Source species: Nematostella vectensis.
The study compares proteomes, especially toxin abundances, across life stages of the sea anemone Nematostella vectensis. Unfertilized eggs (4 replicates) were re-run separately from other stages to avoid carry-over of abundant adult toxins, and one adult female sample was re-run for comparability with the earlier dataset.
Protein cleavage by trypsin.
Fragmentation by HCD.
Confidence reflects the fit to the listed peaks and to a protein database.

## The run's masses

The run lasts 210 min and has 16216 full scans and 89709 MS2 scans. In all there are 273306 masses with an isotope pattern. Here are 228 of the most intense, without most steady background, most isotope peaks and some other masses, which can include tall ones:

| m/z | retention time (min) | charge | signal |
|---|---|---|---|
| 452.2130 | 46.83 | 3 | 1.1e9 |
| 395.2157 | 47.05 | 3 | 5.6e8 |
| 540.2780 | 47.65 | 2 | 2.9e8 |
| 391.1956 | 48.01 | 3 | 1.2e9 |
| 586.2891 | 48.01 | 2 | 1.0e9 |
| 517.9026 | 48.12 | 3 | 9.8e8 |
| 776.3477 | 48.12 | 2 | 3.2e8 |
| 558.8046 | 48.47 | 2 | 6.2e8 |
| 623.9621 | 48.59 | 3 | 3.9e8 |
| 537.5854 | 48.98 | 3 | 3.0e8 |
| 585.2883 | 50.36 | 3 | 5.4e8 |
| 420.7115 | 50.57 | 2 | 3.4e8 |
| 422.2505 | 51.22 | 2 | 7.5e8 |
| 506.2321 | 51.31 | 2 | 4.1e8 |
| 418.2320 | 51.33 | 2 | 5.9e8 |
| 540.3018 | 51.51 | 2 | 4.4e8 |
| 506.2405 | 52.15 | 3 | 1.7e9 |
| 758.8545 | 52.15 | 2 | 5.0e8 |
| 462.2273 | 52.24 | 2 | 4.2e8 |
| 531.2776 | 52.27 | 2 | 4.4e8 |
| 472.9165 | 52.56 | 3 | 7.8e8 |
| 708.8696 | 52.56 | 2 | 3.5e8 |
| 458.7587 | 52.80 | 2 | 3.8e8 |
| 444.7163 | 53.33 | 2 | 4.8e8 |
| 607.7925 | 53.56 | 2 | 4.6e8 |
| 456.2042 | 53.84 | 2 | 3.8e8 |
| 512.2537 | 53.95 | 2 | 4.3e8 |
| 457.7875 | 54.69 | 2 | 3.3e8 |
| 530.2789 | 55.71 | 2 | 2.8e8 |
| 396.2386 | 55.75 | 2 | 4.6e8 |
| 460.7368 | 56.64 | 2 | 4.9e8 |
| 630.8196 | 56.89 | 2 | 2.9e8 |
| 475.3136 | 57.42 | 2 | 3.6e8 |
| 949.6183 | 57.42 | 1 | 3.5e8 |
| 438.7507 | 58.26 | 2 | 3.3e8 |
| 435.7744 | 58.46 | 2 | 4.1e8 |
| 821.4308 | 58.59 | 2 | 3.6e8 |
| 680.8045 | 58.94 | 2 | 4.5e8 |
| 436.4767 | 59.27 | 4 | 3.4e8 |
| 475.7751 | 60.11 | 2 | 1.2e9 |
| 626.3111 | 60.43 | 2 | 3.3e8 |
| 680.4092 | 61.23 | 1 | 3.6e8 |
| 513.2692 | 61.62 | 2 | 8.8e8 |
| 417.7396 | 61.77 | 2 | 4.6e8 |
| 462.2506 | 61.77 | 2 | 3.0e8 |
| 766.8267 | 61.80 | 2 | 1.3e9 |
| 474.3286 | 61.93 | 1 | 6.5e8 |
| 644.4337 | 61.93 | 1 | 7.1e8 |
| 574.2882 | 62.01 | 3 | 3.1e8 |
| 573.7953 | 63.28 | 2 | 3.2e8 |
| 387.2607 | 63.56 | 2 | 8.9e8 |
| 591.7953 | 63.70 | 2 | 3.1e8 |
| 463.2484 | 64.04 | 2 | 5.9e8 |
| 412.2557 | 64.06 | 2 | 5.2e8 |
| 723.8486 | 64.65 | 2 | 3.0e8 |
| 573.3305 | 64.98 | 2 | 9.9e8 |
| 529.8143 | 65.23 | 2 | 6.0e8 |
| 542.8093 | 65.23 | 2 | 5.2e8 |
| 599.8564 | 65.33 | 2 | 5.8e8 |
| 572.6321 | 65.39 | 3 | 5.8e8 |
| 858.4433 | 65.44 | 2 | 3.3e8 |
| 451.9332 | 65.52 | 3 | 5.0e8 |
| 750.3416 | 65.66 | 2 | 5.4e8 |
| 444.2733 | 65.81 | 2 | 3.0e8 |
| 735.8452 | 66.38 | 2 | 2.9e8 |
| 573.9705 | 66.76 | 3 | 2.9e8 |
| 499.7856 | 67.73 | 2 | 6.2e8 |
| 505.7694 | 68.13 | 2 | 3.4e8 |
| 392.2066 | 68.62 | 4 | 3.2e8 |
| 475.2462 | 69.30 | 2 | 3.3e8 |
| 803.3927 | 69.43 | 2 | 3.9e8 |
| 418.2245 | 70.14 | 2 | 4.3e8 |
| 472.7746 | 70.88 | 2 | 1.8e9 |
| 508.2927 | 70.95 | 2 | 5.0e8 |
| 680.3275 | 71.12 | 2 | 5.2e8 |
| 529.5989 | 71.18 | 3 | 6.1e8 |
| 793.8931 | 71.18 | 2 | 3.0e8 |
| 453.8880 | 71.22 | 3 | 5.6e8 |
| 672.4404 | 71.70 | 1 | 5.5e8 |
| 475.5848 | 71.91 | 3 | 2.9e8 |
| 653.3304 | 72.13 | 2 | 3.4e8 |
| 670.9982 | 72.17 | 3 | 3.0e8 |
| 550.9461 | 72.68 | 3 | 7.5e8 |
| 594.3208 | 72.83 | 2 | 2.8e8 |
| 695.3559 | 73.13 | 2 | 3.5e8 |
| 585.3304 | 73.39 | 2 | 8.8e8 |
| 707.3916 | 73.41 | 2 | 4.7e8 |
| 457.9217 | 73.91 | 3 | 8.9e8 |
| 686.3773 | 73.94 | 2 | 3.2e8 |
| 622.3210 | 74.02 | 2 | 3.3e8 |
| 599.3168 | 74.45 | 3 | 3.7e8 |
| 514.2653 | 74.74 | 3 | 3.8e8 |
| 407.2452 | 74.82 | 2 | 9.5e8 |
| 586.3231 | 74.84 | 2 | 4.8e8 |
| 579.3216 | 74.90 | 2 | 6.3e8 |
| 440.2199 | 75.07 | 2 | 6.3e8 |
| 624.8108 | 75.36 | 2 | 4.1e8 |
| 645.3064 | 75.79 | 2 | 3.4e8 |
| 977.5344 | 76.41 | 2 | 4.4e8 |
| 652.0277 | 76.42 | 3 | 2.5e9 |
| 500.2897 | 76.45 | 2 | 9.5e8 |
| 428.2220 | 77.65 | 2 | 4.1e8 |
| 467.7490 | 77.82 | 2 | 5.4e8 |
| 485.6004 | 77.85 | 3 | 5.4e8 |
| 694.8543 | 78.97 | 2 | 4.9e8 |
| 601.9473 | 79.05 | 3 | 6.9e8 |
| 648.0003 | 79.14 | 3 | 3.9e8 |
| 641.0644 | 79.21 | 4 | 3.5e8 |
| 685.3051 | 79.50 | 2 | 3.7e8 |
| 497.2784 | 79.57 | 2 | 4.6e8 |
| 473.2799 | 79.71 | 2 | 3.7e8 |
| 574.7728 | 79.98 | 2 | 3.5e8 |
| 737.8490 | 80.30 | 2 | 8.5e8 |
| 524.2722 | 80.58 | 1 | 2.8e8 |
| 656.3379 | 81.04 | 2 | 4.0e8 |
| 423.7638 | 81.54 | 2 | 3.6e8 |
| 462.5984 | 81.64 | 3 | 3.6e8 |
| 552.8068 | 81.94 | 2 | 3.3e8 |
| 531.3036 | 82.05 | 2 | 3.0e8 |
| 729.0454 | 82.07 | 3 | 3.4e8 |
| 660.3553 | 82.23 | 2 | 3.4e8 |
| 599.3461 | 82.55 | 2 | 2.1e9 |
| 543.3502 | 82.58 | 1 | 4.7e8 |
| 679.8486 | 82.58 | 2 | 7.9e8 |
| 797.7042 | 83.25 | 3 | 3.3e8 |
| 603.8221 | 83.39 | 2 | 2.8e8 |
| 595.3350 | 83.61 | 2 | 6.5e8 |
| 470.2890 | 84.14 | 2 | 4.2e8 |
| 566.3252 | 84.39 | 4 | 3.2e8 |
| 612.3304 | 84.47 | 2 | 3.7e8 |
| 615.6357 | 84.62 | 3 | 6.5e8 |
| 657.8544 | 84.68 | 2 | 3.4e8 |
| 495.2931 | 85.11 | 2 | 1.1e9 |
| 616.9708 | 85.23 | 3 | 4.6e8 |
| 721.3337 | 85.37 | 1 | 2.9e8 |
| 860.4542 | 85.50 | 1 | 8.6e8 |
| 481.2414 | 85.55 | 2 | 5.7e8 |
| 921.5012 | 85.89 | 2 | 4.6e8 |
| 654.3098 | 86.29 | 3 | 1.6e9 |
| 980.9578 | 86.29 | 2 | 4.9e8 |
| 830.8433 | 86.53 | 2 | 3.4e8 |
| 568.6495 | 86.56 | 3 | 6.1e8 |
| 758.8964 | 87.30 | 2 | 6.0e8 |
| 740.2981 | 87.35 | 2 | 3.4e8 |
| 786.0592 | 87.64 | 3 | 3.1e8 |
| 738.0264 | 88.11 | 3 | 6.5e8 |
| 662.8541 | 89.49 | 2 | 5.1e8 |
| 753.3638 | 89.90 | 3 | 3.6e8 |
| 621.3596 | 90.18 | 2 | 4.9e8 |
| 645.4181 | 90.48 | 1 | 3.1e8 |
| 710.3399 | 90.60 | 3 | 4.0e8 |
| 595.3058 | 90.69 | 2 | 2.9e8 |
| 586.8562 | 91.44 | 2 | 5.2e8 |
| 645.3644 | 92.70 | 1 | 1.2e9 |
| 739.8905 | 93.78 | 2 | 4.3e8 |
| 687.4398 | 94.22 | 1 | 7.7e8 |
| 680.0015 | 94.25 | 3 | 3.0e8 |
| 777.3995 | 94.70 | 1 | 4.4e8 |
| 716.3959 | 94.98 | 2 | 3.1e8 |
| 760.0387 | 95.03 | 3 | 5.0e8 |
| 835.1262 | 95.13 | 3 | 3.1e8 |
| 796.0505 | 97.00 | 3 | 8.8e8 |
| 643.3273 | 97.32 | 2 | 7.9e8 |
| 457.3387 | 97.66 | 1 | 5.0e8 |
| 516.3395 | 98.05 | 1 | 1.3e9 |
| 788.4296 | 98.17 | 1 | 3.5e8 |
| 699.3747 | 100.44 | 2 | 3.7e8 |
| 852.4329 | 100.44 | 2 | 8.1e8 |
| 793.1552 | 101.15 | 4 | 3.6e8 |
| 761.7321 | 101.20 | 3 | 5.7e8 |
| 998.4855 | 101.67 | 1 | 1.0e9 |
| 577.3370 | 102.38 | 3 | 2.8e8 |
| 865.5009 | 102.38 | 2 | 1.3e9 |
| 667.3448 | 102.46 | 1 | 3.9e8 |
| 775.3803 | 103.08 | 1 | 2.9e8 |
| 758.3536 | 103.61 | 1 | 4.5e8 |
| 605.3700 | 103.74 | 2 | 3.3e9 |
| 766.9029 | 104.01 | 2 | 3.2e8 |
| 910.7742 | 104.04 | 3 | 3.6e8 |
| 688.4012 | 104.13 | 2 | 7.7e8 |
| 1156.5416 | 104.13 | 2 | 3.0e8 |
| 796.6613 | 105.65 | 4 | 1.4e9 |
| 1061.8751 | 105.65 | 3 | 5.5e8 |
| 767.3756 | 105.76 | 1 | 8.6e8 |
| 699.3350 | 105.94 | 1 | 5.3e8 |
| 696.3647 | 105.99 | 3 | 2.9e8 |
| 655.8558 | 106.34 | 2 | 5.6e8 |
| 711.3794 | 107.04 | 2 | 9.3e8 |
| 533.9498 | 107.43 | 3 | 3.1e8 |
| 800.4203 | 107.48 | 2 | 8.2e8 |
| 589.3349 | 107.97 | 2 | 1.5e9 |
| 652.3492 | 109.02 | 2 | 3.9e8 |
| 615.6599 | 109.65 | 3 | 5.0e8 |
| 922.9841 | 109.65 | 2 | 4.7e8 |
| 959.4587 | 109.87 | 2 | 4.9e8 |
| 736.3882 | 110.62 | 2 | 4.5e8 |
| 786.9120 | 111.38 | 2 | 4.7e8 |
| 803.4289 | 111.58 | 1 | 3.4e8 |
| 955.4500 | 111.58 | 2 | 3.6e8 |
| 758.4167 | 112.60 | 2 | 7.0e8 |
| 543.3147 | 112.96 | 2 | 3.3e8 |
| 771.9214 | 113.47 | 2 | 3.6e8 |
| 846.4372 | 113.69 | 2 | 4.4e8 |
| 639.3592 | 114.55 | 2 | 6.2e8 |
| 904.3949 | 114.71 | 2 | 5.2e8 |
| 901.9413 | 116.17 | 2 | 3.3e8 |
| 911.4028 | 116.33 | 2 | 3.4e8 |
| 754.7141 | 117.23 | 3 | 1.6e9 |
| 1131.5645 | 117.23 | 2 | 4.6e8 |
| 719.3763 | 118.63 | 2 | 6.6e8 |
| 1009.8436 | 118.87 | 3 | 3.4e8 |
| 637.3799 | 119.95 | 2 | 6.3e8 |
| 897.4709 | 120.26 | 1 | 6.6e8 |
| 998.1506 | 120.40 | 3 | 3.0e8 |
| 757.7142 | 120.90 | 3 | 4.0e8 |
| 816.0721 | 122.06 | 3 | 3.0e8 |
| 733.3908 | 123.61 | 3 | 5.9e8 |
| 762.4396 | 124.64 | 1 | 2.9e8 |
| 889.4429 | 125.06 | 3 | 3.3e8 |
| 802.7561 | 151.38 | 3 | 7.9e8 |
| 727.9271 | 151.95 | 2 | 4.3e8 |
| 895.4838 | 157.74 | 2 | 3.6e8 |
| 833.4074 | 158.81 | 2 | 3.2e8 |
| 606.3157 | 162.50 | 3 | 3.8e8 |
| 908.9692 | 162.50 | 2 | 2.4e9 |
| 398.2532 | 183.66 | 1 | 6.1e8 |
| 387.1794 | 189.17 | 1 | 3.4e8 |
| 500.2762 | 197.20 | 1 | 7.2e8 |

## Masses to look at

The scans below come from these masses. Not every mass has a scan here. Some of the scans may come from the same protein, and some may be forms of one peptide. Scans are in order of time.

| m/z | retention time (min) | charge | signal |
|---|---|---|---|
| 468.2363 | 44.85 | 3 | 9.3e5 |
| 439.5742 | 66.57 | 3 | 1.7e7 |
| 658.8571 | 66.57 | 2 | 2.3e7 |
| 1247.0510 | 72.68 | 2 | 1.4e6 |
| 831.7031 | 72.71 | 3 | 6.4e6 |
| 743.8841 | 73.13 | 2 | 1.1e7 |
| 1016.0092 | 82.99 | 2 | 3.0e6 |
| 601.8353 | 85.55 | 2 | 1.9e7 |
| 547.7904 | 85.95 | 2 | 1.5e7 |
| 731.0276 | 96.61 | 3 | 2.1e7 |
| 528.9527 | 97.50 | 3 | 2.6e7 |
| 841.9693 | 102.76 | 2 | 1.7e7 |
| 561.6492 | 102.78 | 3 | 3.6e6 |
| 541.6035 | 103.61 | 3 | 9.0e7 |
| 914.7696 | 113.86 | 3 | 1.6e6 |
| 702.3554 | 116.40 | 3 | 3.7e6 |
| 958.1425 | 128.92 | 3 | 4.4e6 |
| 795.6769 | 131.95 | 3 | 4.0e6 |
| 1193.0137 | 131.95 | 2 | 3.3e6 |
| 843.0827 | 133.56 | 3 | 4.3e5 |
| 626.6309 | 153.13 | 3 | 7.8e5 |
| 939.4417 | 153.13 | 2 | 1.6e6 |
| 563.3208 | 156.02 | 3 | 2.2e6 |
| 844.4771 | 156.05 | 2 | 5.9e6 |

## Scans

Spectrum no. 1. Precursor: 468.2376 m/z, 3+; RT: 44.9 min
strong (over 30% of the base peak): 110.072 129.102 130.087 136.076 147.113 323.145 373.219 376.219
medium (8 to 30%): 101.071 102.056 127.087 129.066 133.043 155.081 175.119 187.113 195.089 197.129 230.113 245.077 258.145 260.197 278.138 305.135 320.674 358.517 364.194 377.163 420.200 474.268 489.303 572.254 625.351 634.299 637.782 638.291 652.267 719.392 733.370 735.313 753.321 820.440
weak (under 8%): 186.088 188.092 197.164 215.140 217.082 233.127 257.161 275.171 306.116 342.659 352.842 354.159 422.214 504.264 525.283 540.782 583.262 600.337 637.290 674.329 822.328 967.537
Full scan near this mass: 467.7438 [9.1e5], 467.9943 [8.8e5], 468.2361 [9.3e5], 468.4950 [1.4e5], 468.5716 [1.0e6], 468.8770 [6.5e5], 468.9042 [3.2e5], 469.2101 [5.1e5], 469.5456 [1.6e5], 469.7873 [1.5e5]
Labelled peaks:
147.113 → y1
260.197 → y2
504.264 → y4
719.392 → y6
820.440 → y7
540.782 → y9++
195.089 → b2
323.145 → b3
420.200 → b4
583.262 → b5
342.659 → b6++
572.254 → b10++
129.102 → y1-H2O
130.087 → y1-NH3
305.135 → b3-H2O
306.116 → b3-NH3
186.088 → internal GQ
217.082 → internal DE-CO
245.077 → internal DE
101.071 → imm. Q
102.056 → imm. E
110.072 → imm. H
136.076 → imm. Y
Proposed sequence: HGQPYTSKDELK
Match confidence: 99%
From: Uncharacterized protein (NEMVEDRAFT_v1g240030, A7RQV5)

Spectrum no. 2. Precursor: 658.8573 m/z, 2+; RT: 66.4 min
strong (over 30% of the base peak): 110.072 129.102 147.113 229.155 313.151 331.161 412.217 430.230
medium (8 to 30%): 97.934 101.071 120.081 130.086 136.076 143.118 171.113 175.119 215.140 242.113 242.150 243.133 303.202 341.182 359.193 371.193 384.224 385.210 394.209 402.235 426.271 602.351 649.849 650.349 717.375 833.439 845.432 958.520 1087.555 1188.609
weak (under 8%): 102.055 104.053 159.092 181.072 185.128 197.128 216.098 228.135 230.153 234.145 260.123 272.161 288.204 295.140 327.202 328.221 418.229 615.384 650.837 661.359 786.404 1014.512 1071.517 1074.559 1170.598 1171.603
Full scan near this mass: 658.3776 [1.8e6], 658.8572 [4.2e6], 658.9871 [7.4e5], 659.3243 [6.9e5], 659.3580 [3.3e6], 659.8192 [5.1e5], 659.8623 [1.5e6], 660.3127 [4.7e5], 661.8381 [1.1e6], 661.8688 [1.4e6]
Labelled peaks:
147.113 → y1
303.202 → y3
418.229 → y4
602.351 → y6
717.375 → y7
845.432 → y8
958.520 → y9
1087.555 → y10
1188.609 → y11
230.153 → b2
359.193 → b3
786.404 → b7
1014.512 → b9
1071.517 → b10
1170.598 → b11
129.102 → y1-H2O
130.086 → y1-NH3
229.155 → y2-NH3
341.182 → b3-H2O
649.849 → precursor-H2O++
650.349 → precursor-NH3++
371.193 → internal ELQ
385.210 → internal LDGV
101.071 → imm. Q
102.055 → imm. E
1171.603 → b11 isotope
Proposed sequence: KTELQDALDGVK
Match confidence: 99%
From: Uncharacterized protein (NEMVEDRAFT_v1g240030, A7RQV5)

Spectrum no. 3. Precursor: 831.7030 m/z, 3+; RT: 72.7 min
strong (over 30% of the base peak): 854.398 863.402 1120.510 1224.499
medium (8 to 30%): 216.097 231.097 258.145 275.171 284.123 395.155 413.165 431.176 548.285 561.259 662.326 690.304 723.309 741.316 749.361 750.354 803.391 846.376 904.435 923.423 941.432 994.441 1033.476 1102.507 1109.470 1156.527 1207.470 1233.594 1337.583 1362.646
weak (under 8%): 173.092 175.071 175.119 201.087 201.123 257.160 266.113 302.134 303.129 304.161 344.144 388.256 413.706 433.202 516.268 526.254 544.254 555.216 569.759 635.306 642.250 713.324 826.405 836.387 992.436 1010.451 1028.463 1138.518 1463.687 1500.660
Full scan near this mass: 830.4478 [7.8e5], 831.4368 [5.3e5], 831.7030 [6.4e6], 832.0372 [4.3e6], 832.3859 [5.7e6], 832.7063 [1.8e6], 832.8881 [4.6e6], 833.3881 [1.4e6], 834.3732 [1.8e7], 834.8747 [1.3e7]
Labelled peaks:
275.171 → y2
388.256 → y3
548.285 → y4
662.326 → y5
749.361 → y6
863.402 → y7
994.441 → y8
1109.470 → y9
1224.499 → y10
1337.583 → y11
303.129 → b3
555.216 → b5
642.250 → b6
741.316 → b7
854.398 → b8
941.432 → b9
1028.463 → b10
1156.527 → b11
635.306 → b12++
257.160 → y2-H2O
258.145 → y2-NH3
846.376 → y7-NH3
1207.470 → y10-NH3
723.309 → b7-H2O
836.387 → b8-H2O
923.423 → b9-H2O
1010.451 → b10-H2O
1138.518 → b11-H2O
569.759 → b11-H2O++
713.324 → a7
826.405 → a8
175.071 → internal SS
201.123 → internal IS
216.097 → internal SQ
344.144 → internal LDD
Proposed sequence: TSNDHSVISSQLDDMNSNC[+57.0215]LQK
Match confidence: 99%
From: Uncharacterized protein (NEMVEDRAFT_v1g240030, A7RQV5)

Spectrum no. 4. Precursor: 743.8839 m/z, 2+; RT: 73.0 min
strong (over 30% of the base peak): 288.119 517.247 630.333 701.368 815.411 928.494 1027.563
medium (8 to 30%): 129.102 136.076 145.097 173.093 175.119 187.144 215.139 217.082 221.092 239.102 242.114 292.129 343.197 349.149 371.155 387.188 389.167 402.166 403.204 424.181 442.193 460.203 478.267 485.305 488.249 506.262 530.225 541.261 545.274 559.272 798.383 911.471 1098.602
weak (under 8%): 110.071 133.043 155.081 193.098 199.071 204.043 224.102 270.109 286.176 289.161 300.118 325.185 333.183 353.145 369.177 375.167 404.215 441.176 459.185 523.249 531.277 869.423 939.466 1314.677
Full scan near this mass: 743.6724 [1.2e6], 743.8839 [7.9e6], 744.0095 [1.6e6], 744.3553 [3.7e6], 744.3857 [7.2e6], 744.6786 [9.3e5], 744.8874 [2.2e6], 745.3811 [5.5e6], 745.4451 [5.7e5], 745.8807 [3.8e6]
Labelled peaks:
175.119 → y1
289.161 → y2
403.204 → y3
517.247 → y4
630.333 → y5
701.368 → y6
815.411 → y7
928.494 → y8
1027.563 → y9
1098.602 → y10
1314.677 → y12
173.093 → b2
389.167 → b4
460.203 → b5
559.272 → b6
798.383 → y7-NH3
911.471 → y8-NH3
155.081 → b2-H2O
242.114 → b3-H2O
371.155 → b4-H2O
442.193 → b5-H2O
541.261 → b6-H2O
145.097 → a2
531.277 → a6
199.071 → internal SE-H2O
217.082 → internal SE
270.109 → internal SEA-H2O
288.119 → internal SEA
387.188 → internal SEAV
Proposed sequence: ATSEAVLNALNNNR
Match confidence: 99%
From: Arginase (NEMVEDRAFT_v1g241846, A7RZV8)

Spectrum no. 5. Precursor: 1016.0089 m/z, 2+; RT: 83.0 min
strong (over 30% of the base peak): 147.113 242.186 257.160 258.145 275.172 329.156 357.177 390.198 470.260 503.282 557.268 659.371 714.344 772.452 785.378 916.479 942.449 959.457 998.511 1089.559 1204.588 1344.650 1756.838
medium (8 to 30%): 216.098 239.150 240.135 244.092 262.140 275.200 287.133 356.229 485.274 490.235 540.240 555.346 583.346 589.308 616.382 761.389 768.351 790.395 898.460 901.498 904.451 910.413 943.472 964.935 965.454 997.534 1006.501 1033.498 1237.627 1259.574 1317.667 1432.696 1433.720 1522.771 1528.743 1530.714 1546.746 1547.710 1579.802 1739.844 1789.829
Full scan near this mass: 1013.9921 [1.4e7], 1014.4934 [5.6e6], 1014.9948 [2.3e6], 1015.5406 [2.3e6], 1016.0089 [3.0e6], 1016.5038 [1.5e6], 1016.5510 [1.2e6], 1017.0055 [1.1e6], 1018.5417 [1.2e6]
Labelled peaks:
147.113 → y1
275.172 → y2
390.198 → y3
503.282 → y4
659.371 → y6
772.452 → y7
901.498 → y8
1089.559 → y10
1204.588 → y11
1317.667 → y12
1432.696 → y13
1546.746 → y14
1789.829 → y16
959.457 → y17++
242.186 → b2
356.229 → b3
485.274 → b4
714.344 → b6
942.449 → b8
1528.743 → b14
1756.838 → b16
257.160 → y2-H2O
258.145 → y2-NH3
216.098 → internal NE-CO
244.092 → internal NE
357.177 → internal IDQ
Proposed sequence: IKNENDLDGMELGVIDQK
Match confidence: 99%
From: Uncharacterized protein (NEMVEDRAFT_v1g240030, A7RQV5)

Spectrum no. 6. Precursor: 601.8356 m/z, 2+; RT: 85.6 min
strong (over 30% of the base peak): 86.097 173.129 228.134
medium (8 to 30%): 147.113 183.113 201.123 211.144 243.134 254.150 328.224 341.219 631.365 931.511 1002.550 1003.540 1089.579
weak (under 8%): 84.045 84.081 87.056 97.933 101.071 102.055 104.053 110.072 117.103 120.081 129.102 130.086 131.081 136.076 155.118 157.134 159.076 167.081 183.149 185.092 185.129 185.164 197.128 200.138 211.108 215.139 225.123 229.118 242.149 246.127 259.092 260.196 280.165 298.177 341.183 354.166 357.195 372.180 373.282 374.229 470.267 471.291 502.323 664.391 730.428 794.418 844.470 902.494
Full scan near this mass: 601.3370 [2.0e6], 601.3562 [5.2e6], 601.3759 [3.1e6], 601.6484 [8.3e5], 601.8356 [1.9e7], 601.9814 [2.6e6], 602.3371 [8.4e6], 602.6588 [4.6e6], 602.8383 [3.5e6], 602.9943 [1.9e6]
Labelled peaks:
147.113 → y1
260.196 → y2
373.282 → y3
502.323 → y4
631.365 → y5
730.428 → y6
844.470 → y7
931.511 → y8
1002.550 → y9
1089.579 → y10
201.123 → b2
129.102 → y1-H2O
130.086 → y1-NH3
183.113 → b2-H2O
254.150 → b3-H2O
341.183 → b4-H2O
173.129 → a2
131.081 → internal SA-CO
159.076 → internal SA
211.108 → internal VE-H2O
215.139 → internal EI-CO
225.123 → internal EI-H2O
229.118 → internal VE
243.134 → internal EI
259.092 → internal EE
84.045 → imm. E-H2O
84.081 → imm. K-NH3
86.097 → imm. L/I
87.056 → imm. N
102.055 → imm. E
Proposed sequence: ISASNVEEILK
Match confidence: 99%
From: Uncharacterized protein (NEMVEDRAFT_v1g240030, A7RQV5)

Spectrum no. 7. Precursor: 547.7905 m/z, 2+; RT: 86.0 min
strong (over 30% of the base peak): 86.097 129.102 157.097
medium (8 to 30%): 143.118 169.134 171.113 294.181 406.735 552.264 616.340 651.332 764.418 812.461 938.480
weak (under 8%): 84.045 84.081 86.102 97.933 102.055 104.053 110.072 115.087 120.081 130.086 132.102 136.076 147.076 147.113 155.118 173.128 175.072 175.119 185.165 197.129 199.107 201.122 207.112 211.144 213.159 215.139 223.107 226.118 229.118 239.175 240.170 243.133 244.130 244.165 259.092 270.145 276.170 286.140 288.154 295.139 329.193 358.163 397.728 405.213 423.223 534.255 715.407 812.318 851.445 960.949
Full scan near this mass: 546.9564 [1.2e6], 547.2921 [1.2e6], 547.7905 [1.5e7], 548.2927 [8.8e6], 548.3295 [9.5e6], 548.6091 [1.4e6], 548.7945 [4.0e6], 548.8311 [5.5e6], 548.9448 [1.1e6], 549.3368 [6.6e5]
Labelled peaks:
147.113 → y1
294.181 → y2
423.223 → y3
552.264 → y4
651.332 → y5
764.418 → y6
851.445 → y7
938.480 → y8
157.097 → b2
244.130 → b3
130.086 → y1-NH3
276.170 → y2-H2O
405.213 → y3-H2O
534.255 → y4-H2O
226.118 → b3-H2O
129.102 → a2
147.076 → internal SS-CO
173.128 → internal SL-CO
175.072 → internal SS
185.165 → internal LV-CO
201.122 → internal SL
213.159 → internal LV
229.118 → internal VE
259.092 → internal EE
270.145 → internal SSL-H2O
288.154 → internal SSL
358.163 → internal VEE
84.045 → imm. E-H2O
84.081 → imm. K-NH3
86.097 → imm. L/I
102.055 → imm. E
120.081 → imm. F
Proposed sequence: GVSSLVEEFK
Match confidence: 99%
From: Uncharacterized protein (NEMVEDRAFT_v1g240030, A7RQV5)

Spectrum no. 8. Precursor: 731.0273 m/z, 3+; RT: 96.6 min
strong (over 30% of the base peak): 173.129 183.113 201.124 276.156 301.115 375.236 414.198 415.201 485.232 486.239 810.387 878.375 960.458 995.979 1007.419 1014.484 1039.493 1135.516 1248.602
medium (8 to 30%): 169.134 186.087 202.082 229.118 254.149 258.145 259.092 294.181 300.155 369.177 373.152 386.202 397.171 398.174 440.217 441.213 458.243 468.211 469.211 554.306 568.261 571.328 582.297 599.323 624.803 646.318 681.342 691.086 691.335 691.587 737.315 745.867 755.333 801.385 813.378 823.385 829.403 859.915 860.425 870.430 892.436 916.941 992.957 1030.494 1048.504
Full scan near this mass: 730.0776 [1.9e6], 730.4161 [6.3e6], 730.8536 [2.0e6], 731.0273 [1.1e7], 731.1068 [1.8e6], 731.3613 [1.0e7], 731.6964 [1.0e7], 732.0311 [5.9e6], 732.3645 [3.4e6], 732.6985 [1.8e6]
Compared with scan 6, the neutral mass is about 988.40 Da heavier. The peaks in common include scan 6's b2. Shifted by that mass: scan 6's y1 to 1135.516 (y9 here), y2 to 1248.602 (y10 here).
Labelled peaks:
375.236 → y3
878.375 → y7
1007.419 → y8
1135.516 → y9
568.261 → y9++
1248.602 → y10
624.803 → y10++
681.342 → y11++
745.867 → y12++
810.387 → y13++
859.915 → y14++
916.941 → y15++
960.458 → y16++
995.979 → y17++
1039.493 → y18++
201.124 → b2
801.385 → y13-H2O++
1030.494 → y18-H2O++
183.113 → b2-H2O
254.149 → b3-H2O
173.129 → a2
202.082 → internal SN
229.118 → internal VE
258.145 → internal KE
259.092 → internal EE
Proposed sequence: ISASNVEEILKEC[+57.0215]NNDLSR
Match confidence: 99%
From: Uncharacterized protein (NEMVEDRAFT_v1g240030, A7RQV5)

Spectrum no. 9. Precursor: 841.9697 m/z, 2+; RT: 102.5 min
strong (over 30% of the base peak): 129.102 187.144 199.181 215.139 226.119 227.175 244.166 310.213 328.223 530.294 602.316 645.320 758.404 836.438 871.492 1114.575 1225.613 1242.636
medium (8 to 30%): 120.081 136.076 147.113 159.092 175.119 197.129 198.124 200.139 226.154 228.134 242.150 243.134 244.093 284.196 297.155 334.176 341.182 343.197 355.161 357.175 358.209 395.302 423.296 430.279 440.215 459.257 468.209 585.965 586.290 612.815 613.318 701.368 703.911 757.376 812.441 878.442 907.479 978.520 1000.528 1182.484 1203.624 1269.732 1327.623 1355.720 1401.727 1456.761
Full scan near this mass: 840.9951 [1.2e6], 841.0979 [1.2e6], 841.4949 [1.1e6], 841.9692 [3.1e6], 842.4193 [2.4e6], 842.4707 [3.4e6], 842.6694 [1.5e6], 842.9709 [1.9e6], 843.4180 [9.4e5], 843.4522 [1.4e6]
Labelled peaks:
147.113 → y1
244.166 → y2
358.209 → y3
459.257 → y4
530.294 → y5
645.320 → y6
758.404 → y7
871.492 → y8
1000.528 → y9
1114.575 → y10
1242.636 → y11
1355.720 → y12
1456.761 → y13
227.175 → b2
328.223 → b3
129.102 → y1-H2O
226.154 → y2-H2O
341.182 → y3-NH3
1225.613 → y11-NH3
612.815 → y11-H2O++
310.213 → b3-H2O
423.296 → b4-H2O
199.181 → a2
187.144 → internal IT-CO
197.129 → internal IT-H2O
215.139 → internal IT
242.150 → internal LQ
243.134 → internal EI
244.093 → internal NE
343.197 → internal TLQ
357.175 → internal NEI
613.318 → y11-H2O++ isotope
Proposed sequence: IITLQNEILDATNPK
Match confidence: 99%
From: Uncharacterized protein (NEMVEDRAFT_v1g240030, A7RQV5)

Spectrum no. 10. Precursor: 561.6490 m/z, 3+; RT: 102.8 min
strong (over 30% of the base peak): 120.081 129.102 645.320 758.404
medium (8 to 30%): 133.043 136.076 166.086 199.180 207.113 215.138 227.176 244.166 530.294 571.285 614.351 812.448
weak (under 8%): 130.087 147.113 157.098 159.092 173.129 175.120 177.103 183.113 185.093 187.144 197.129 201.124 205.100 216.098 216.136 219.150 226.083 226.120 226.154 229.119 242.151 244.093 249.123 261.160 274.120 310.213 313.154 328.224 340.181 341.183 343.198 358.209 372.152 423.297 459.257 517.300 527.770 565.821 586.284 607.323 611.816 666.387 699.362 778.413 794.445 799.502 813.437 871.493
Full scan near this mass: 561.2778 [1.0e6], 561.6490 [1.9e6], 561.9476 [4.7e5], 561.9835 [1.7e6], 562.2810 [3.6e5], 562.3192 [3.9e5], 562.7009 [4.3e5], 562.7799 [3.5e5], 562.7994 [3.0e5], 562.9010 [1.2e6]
The same neutral mass as scan 9, at another charge and at about the same time. Shared peaks include scan 9's y1, y2, y3, y4, y5, y6, y7 and y8.
Labelled peaks:
147.113 → y1
244.166 → y2
358.209 → y3
459.257 → y4
530.294 → y5
645.320 → y6
758.404 → y7
871.493 → y8
227.176 → b2
328.224 → b3
812.448 → b7
129.102 → y1-H2O
130.087 → y1-NH3
226.154 → y2-H2O
341.183 → y3-NH3
310.213 → b3-H2O
423.297 → b4-H2O
666.387 → b6-NH3
794.445 → b7-H2O
199.180 → a2
313.154 → internal TNP
343.198 → internal TLQ
372.152 → internal QNE
Proposed sequence: IITLQNEILDATNPK
Match confidence: 99%
From: Uncharacterized protein (NEMVEDRAFT_v1g240030, A7RQV5)

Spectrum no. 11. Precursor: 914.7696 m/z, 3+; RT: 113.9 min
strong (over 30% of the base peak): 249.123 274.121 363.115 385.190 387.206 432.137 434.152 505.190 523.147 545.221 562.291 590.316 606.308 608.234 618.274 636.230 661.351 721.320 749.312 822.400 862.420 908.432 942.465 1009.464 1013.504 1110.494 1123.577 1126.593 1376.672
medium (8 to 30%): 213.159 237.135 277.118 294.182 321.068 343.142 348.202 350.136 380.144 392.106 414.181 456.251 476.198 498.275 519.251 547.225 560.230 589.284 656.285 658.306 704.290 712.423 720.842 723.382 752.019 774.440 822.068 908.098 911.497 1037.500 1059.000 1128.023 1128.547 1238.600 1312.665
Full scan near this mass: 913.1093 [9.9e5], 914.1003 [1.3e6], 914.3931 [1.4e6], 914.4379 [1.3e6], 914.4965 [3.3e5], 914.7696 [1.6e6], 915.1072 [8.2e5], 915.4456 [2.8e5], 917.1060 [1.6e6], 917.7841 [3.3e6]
Labelled peaks:
590.316 → y6
661.351 → y7
774.440 → y8
911.497 → y9
456.251 → y9++
1123.577 → y11
562.291 → y11++
1238.600 → y12
720.842 → y14++
1009.464 → y19++
1059.000 → y20++
822.068 → y23+++
277.118 → b2
723.382 → b6
606.308 → b5-H2O
249.123 → a2
908.098 → precursor-H2O+++
908.432 → precursor-NH3+++
348.202 → internal PIH
350.136 → internal SFD
822.400 → y23+++ isotope
Proposed sequence: EFPIHVSFDIDAMDPDHLAPSTGTK at M+2
Match confidence: 90%
From: Arginase (NEMVEDRAFT_v1g241846, A7RZV8)

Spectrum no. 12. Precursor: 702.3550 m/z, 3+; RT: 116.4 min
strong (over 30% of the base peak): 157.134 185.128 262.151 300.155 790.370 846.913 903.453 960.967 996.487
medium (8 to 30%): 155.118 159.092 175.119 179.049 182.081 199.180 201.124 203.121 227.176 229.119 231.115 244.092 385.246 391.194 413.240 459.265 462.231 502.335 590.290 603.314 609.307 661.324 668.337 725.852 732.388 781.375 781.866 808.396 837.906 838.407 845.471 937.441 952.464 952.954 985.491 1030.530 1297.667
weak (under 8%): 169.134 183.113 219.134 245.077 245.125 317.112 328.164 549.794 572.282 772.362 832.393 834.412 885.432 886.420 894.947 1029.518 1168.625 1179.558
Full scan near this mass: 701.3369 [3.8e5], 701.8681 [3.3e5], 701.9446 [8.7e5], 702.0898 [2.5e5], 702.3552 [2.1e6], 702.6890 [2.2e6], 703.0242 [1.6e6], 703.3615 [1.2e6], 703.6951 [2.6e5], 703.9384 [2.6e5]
Labelled peaks:
175.119 → y1
262.151 → y2
391.194 → y3
462.231 → y4
590.290 → y5
661.324 → y6
808.396 → y7
937.441 → y8
1179.558 → y10
668.337 → y11++
725.852 → y12++
790.370 → y13++
846.913 → y14++
903.453 → y15++
960.967 → y16++
996.487 → y17++
185.128 → b2
300.155 → b3
413.240 → b4
1168.625 → b10
1297.667 → b11
245.125 → y2-NH3
572.282 → y5-H2O
781.375 → y13-H2O++
781.866 → y13-NH3++
837.906 → y14-H2O++
838.407 → y14-NH3++
894.947 → y15-NH3++
952.464 → y16-NH3++
157.134 → a2
385.246 → a4
199.180 → internal LI-CO
201.124 → internal DL-CO
227.176 → internal LI
229.119 → internal DL
245.077 → internal ED
Proposed sequence: LADLIEDRLEEFAQAESR
Match confidence: 99%
From: Aldehyde dehydrogenase domain-containing protein (NEMVEDRAFT_v1g89632, A7RQD4)

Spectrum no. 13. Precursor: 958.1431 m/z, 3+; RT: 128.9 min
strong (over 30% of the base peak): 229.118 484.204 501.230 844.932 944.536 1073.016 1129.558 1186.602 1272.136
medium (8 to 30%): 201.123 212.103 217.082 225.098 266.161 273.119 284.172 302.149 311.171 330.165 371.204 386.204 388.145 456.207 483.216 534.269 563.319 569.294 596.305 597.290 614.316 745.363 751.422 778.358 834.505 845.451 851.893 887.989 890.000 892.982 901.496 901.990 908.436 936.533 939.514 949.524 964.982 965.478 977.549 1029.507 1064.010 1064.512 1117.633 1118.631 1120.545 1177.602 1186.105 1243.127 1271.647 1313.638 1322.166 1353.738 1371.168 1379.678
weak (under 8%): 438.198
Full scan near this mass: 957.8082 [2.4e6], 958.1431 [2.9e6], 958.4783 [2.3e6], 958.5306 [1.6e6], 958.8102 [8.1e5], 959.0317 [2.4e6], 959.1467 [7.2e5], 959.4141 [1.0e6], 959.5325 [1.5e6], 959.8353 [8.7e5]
Labelled peaks:
284.172 → y2
371.204 → y3
534.269 → y4
778.358 → y13++
851.893 → y14++
908.436 → y15++
964.982 → y16++
1029.507 → y17++
1073.016 → y18++
1129.558 → y19++
1186.105 → y20++
1243.127 → y21++
1271.647 → y22++
1322.166 → y23++
1379.678 → y24++
229.118 → b2
330.165 → b3
501.230 → b5
614.316 → b6
844.932 → b15++
266.161 → y2-H2O
1064.010 → y18-H2O++
1064.512 → y18-NH3++
1120.545 → y19-H2O++
1177.602 → y20-NH3++
1313.638 → y23-NH3++
1371.168 → y24-NH3++
483.216 → b5-H2O
484.204 → b5-NH3
596.305 → b6-H2O
597.290 → b6-NH3
201.123 → a2
217.082 → internal DT
225.098 → internal SH
273.119 → internal TGN
386.204 → internal TGNL
388.145 → internal DTGN
965.478 → y16++ isotope
1186.602 → y20++ isotope
Proposed sequence: IDTGNLLSELLFTDRDFSSNVYSHK at M+1
Match confidence: 99%
From: Lysozyme (NEMVEDRAFT_v1g242590, A7S3F3)

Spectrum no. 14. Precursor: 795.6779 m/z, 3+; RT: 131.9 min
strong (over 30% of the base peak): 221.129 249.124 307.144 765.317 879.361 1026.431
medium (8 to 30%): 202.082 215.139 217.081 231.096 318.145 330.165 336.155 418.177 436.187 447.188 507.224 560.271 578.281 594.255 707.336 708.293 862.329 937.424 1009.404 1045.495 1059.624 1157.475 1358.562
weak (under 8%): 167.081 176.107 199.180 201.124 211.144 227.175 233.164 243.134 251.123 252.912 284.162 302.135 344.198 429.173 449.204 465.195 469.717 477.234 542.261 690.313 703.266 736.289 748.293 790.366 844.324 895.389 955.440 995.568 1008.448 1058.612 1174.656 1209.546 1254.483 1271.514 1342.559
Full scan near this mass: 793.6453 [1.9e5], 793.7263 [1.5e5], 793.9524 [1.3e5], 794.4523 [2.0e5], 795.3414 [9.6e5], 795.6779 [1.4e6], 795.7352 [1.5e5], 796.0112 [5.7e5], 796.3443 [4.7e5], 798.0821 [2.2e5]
Labelled peaks:
307.144 → y2
436.187 → y3
507.224 → y4
594.255 → y5
708.293 → y6
765.317 → y7
879.361 → y8
1026.431 → y9
1157.475 → y10
1271.514 → y11
249.124 → b2
336.155 → b3
465.195 → b4
578.281 → b5
955.440 → b8
418.177 → y3-H2O
748.293 → y7-NH3
862.329 → y8-NH3
1009.404 → y9-NH3
1254.483 → y11-NH3
318.145 → b3-H2O
447.188 → b4-H2O
560.271 → b5-H2O
707.336 → b6-H2O
937.424 → b8-H2O
1209.546 → b11-H2O
221.129 → a2
202.082 → internal SN
215.139 → internal EL-CO
217.081 → internal SE
231.096 → internal TE
243.134 → internal EL
302.135 → internal TEA
330.165 → internal SEL
449.204 → internal FTEA
477.234 → internal FSEL
Proposed sequence: TFSELFTEASNMFNGNSAEC[+57.0215]K at M+1
Match confidence: 99%
From: Uncharacterized protein (NEMVEDRAFT_v1g240030, A7RQV5)

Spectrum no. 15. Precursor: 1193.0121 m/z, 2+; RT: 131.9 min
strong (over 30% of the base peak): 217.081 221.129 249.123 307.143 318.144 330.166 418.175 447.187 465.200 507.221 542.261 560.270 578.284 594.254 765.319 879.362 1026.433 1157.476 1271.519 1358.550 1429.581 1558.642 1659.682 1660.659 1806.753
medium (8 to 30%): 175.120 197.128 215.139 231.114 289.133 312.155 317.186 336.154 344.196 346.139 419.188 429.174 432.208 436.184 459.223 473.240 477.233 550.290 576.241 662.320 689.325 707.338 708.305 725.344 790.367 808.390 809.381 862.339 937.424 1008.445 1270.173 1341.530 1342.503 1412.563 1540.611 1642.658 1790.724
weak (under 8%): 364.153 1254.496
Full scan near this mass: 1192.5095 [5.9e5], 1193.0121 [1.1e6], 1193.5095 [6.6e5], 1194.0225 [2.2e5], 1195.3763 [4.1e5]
Labelled peaks:
307.143 → y2
436.184 → y3
507.221 → y4
594.254 → y5
708.305 → y6
765.319 → y7
879.362 → y8
1026.433 → y9
1157.476 → y10
1271.519 → y11
1358.550 → y12
1429.581 → y13
1558.642 → y14
1659.682 → y15
1806.753 → y16
249.123 → b2
336.154 → b3
465.200 → b4
578.284 → b5
725.344 → b6
289.133 → y2-H2O
418.175 → y3-H2O
576.241 → y5-H2O
862.339 → y8-NH3
1254.496 → y11-NH3
1341.530 → y12-NH3
1412.563 → y13-NH3
1540.611 → y14-H2O
1642.658 → y15-NH3
231.114 → b2-H2O
318.144 → b3-H2O
447.187 → b4-H2O
560.270 → b5-H2O
707.338 → b6-H2O
808.390 → b7-H2O
937.424 → b8-H2O
221.129 → a2
550.290 → a5
217.081 → internal SE
312.155 → internal SEL-H2O
330.166 → internal SEL
346.139 → internal FSE-H2O
364.153 → internal FSE
477.233 → internal FSEL
Proposed sequence: TFSELFTEASNMFNGNSAEC[+57.0215]K at M+1
Match confidence: 99%
From: Uncharacterized protein (NEMVEDRAFT_v1g240030, A7RQV5)

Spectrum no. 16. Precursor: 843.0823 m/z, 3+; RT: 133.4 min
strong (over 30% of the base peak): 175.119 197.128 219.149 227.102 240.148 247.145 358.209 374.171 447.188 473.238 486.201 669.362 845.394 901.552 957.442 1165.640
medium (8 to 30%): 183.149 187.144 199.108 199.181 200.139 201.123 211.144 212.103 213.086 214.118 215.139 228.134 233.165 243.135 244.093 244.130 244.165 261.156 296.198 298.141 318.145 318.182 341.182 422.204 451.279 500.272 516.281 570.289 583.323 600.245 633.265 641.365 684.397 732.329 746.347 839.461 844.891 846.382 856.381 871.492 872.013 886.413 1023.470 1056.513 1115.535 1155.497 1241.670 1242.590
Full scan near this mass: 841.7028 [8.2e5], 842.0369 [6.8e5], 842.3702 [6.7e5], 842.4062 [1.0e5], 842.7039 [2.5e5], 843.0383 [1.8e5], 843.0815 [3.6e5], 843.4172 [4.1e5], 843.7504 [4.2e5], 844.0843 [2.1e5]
Labelled peaks:
261.156 → y2
358.209 → y3
473.238 → y4
746.347 → y6
422.204 → y7++
957.442 → y8
1056.513 → y9
1242.590 → y10
844.891 → y14++
839.461 → b8
244.130 → y2-NH3
341.182 → y3-NH3
296.198 → internal PVV
318.145 → internal PGY
374.171 → internal PEF
447.188 → internal PGYE
486.201 → internal PC[+57.0215]LD
570.289 → internal PEFPV
633.265 → internal PGYEW
669.362 → internal PEFPVV
732.329 → internal PGYEWV
Proposed sequence: GIPEFPVVPGYEWVNPC[+57.0215]LDPNK
Match confidence: 90%
From: Arginase (NEMVEDRAFT_v1g241846, A7RZV8)

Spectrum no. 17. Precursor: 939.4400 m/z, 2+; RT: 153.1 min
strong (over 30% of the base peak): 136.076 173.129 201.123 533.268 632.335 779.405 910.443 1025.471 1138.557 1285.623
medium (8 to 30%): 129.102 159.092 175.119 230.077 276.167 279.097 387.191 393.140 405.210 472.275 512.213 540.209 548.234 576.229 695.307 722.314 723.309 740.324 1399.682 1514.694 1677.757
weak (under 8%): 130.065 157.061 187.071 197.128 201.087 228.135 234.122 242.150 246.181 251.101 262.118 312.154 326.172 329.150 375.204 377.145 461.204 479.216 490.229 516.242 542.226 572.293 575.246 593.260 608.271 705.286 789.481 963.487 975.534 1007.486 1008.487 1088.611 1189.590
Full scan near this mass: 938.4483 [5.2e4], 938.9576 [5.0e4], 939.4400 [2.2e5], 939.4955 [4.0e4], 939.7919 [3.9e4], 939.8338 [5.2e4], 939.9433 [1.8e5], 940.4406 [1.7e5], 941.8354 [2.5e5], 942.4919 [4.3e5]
Labelled peaks:
175.119 → y1
276.167 → y2
405.210 → y3
533.268 → y4
632.335 → y5
779.405 → y6
910.443 → y7
1025.471 → y8
1138.557 → y9
1285.623 → y10
1514.694 → y12
1677.757 → y13
201.123 → b2
479.216 → b4
593.260 → b5
740.324 → b6
516.242 → y4-NH3
461.204 → b4-H2O
575.246 → b5-H2O
576.229 → b5-NH3
722.314 → b6-H2O
173.129 → a2
228.135 → internal VQ
230.077 → internal DN
234.122 → internal NF-CO
251.101 → internal YD-CO
262.118 → internal NF
279.097 → internal YD
375.204 → internal NFL
377.145 → internal DNF
393.140 → internal YDN
490.229 → internal DNFL
540.209 → internal YDNF
136.076 → imm. Y
Proposed sequence: SIYDNFLDMFVQETR
Match confidence: 99%
From: Aldehyde dehydrogenase domain-containing protein (NEMVEDRAFT_v1g89632, A7RQD4)

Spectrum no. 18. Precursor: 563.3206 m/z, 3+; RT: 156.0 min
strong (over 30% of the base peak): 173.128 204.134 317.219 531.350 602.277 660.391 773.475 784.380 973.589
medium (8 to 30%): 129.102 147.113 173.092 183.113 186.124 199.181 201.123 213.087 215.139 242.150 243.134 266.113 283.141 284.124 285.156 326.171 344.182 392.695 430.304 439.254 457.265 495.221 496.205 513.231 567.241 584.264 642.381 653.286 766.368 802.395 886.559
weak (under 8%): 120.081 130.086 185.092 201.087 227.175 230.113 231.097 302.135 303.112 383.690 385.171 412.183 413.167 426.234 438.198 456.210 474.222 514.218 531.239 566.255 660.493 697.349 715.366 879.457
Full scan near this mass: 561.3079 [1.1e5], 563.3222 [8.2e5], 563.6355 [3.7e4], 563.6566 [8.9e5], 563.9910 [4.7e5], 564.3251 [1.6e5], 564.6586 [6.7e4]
Labelled peaks:
147.113 → y1
204.134 → y2
317.219 → y3
430.304 → y4
531.350 → y5
660.391 → y6
773.475 → y7
886.559 → y8
973.589 → y9
230.113 → b2
531.239 → b5
602.277 → b6
715.366 → b7
802.395 → b8
129.102 → y1-H2O
130.086 → y1-NH3
186.124 → y2-H2O
642.381 → y6-H2O
213.087 → b2-NH3
283.141 → b3-H2O
284.124 → b3-NH3
412.183 → b4-H2O
413.167 → b4-NH3
513.231 → b5-H2O
514.218 → b5-NH3
584.264 → b6-H2O
697.349 → b7-H2O
784.380 → b8-H2O
173.092 → internal TA
173.128 → internal LS-CO
183.113 → internal LS-H2O
199.181 → internal LL-CO
201.087 → internal AE
201.123 → internal LS
215.139 → internal TL
227.175 → internal LL
231.097 → internal ET
243.134 → internal LE
302.135 → internal TAE
326.171 → internal LET-H2O
344.182 → internal LET
457.265 → internal LLET
Proposed sequence: QTAETALSLLETLLGK
Match confidence: 99%
From: Arginase (NEMVEDRAFT_v1g241846, A7RZV8)

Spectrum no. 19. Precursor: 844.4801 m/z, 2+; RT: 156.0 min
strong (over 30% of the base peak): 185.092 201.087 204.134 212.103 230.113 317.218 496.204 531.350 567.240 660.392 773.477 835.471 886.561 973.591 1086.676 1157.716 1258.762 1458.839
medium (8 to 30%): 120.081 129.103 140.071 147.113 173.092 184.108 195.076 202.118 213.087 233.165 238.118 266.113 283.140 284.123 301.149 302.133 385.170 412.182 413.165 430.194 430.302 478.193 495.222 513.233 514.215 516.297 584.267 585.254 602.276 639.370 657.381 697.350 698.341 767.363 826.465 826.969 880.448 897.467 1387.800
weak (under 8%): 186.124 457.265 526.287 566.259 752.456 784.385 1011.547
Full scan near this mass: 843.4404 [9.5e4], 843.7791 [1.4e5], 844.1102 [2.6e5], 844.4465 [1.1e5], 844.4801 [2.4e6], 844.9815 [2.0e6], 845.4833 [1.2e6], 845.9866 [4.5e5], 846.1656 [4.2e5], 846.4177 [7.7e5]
The same neutral mass as scan 18, in a different charge state and at about the same time. Shared peaks include scan 18's y2, y3, y4, y5, y6, y7, y8 and y9.
Labelled peaks:
147.113 → y1
204.134 → y2
317.218 → y3
430.302 → y4
531.350 → y5
660.392 → y6
773.477 → y7
886.561 → y8
973.591 → y9
1086.676 → y10
1157.716 → y11
1258.762 → y12
1387.800 → y13
1458.839 → y14
230.113 → b2
301.149 → b3
430.194 → b4
602.276 → b6
129.103 → y1-H2O
186.124 → y2-H2O
212.103 → b2-H2O
213.087 → b2-NH3
283.140 → b3-H2O
284.123 → b3-NH3
412.182 → b4-H2O
413.165 → b4-NH3
513.233 → b5-H2O
514.215 → b5-NH3
584.267 → b6-H2O
585.254 → b6-NH3
697.350 → b7-H2O
698.341 → b7-NH3
784.385 → b8-H2O
897.467 → b9-H2O
202.118 → a2
835.471 → precursor-H2O++
173.092 → internal TA
201.087 → internal AE
302.133 → internal TAE
457.265 → internal LLET
Proposed sequence: QTAETALSLLETLLGK
Match confidence: 99%
From: Arginase (NEMVEDRAFT_v1g241846, A7RZV8)

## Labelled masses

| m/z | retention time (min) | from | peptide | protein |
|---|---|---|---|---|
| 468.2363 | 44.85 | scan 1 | HGQPYTSKDELK | Uncharacterized protein (A7RQV5) |
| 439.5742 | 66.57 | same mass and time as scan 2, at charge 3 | KTELQDALDGVK | Uncharacterized protein (A7RQV5) |
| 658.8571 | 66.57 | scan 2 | KTELQDALDGVK | Uncharacterized protein (A7RQV5) |
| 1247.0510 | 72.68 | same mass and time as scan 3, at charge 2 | TSNDHSVISSQLDDMNSNC[+57.0215]LQK | Uncharacterized protein (A7RQV5) |
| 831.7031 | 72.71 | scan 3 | TSNDHSVISSQLDDMNSNC[+57.0215]LQK | Uncharacterized protein (A7RQV5) |
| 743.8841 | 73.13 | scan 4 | ATSEAVLNALNNNR | Arginase (A7RZV8) |
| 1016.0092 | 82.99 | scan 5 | IKNENDLDGMELGVIDQK | Uncharacterized protein (A7RQV5) |
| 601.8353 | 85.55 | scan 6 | ISASNVEEILK | Uncharacterized protein (A7RQV5) |
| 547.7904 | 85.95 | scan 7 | GVSSLVEEFK | Uncharacterized protein (A7RQV5) |
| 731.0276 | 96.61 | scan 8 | ISASNVEEILKEC[+57.0215]NNDLSR | Uncharacterized protein (A7RQV5) |
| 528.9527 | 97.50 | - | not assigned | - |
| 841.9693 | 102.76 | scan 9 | IITLQNEILDATNPK | Uncharacterized protein (A7RQV5) |
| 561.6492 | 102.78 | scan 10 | IITLQNEILDATNPK | Uncharacterized protein (A7RQV5) |
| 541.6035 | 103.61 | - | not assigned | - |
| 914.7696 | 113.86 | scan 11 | EFPIHVSFDIDAMDPDHLAPSTGTK at M+2 | Arginase (A7RZV8) |
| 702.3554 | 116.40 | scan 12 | LADLIEDRLEEFAQAESR | Aldehyde dehydrogenase domain-containing protein (A7RQD4) |
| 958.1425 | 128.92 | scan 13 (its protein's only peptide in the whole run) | IDTGNLLSELLFTDRDFSSNVYSHK at M+1 | Lysozyme (A7S3F3) (rests on one peptide) |
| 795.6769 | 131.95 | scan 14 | TFSELFTEASNMFNGNSAEC[+57.0215]K at M+1 | Uncharacterized protein (A7RQV5) |
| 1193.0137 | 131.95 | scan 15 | TFSELFTEASNMFNGNSAEC[+57.0215]K at M+1 | Uncharacterized protein (A7RQV5) |
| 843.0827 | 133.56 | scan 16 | GIPEFPVVPGYEWVNPC[+57.0215]LDPNK | Arginase (A7RZV8) |
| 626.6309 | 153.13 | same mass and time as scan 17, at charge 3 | SIYDNFLDMFVQETR | Aldehyde dehydrogenase domain-containing protein (A7RQD4) |
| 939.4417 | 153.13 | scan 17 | SIYDNFLDMFVQETR | Aldehyde dehydrogenase domain-containing protein (A7RQD4) |
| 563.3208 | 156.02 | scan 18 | QTAETALSLLETLLGK | Arginase (A7RZV8) |
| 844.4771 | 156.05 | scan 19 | QTAETALSLLETLLGK | Arginase (A7RZV8) |

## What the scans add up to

- Scans 1, 2, 3, 5, 6, 7, 8, 9, 10, 14 and 15: 9 peptides of Uncharacterized protein (NEMVEDRAFT_v1g240030, A7RQV5). These scans cover residues 166-180, 192-209, 405-416, 448-469, 497-517, 520-531 and 565-593 of its 632 residues.
- Scans 4, 11, 16, 18 and 19: 4 peptides of Arginase (NEMVEDRAFT_v1g241846, A7RZV8). These scans cover residues 98-111, 170-191, 242-266 and 309-324 of its 345 residues.
- Scans 12 and 17: 2 peptides of Aldehyde dehydrogenase domain-containing protein (NEMVEDRAFT_v1g89632, A7RQD4). These scans cover residues 70-87 and 296-310 of its 486 residues.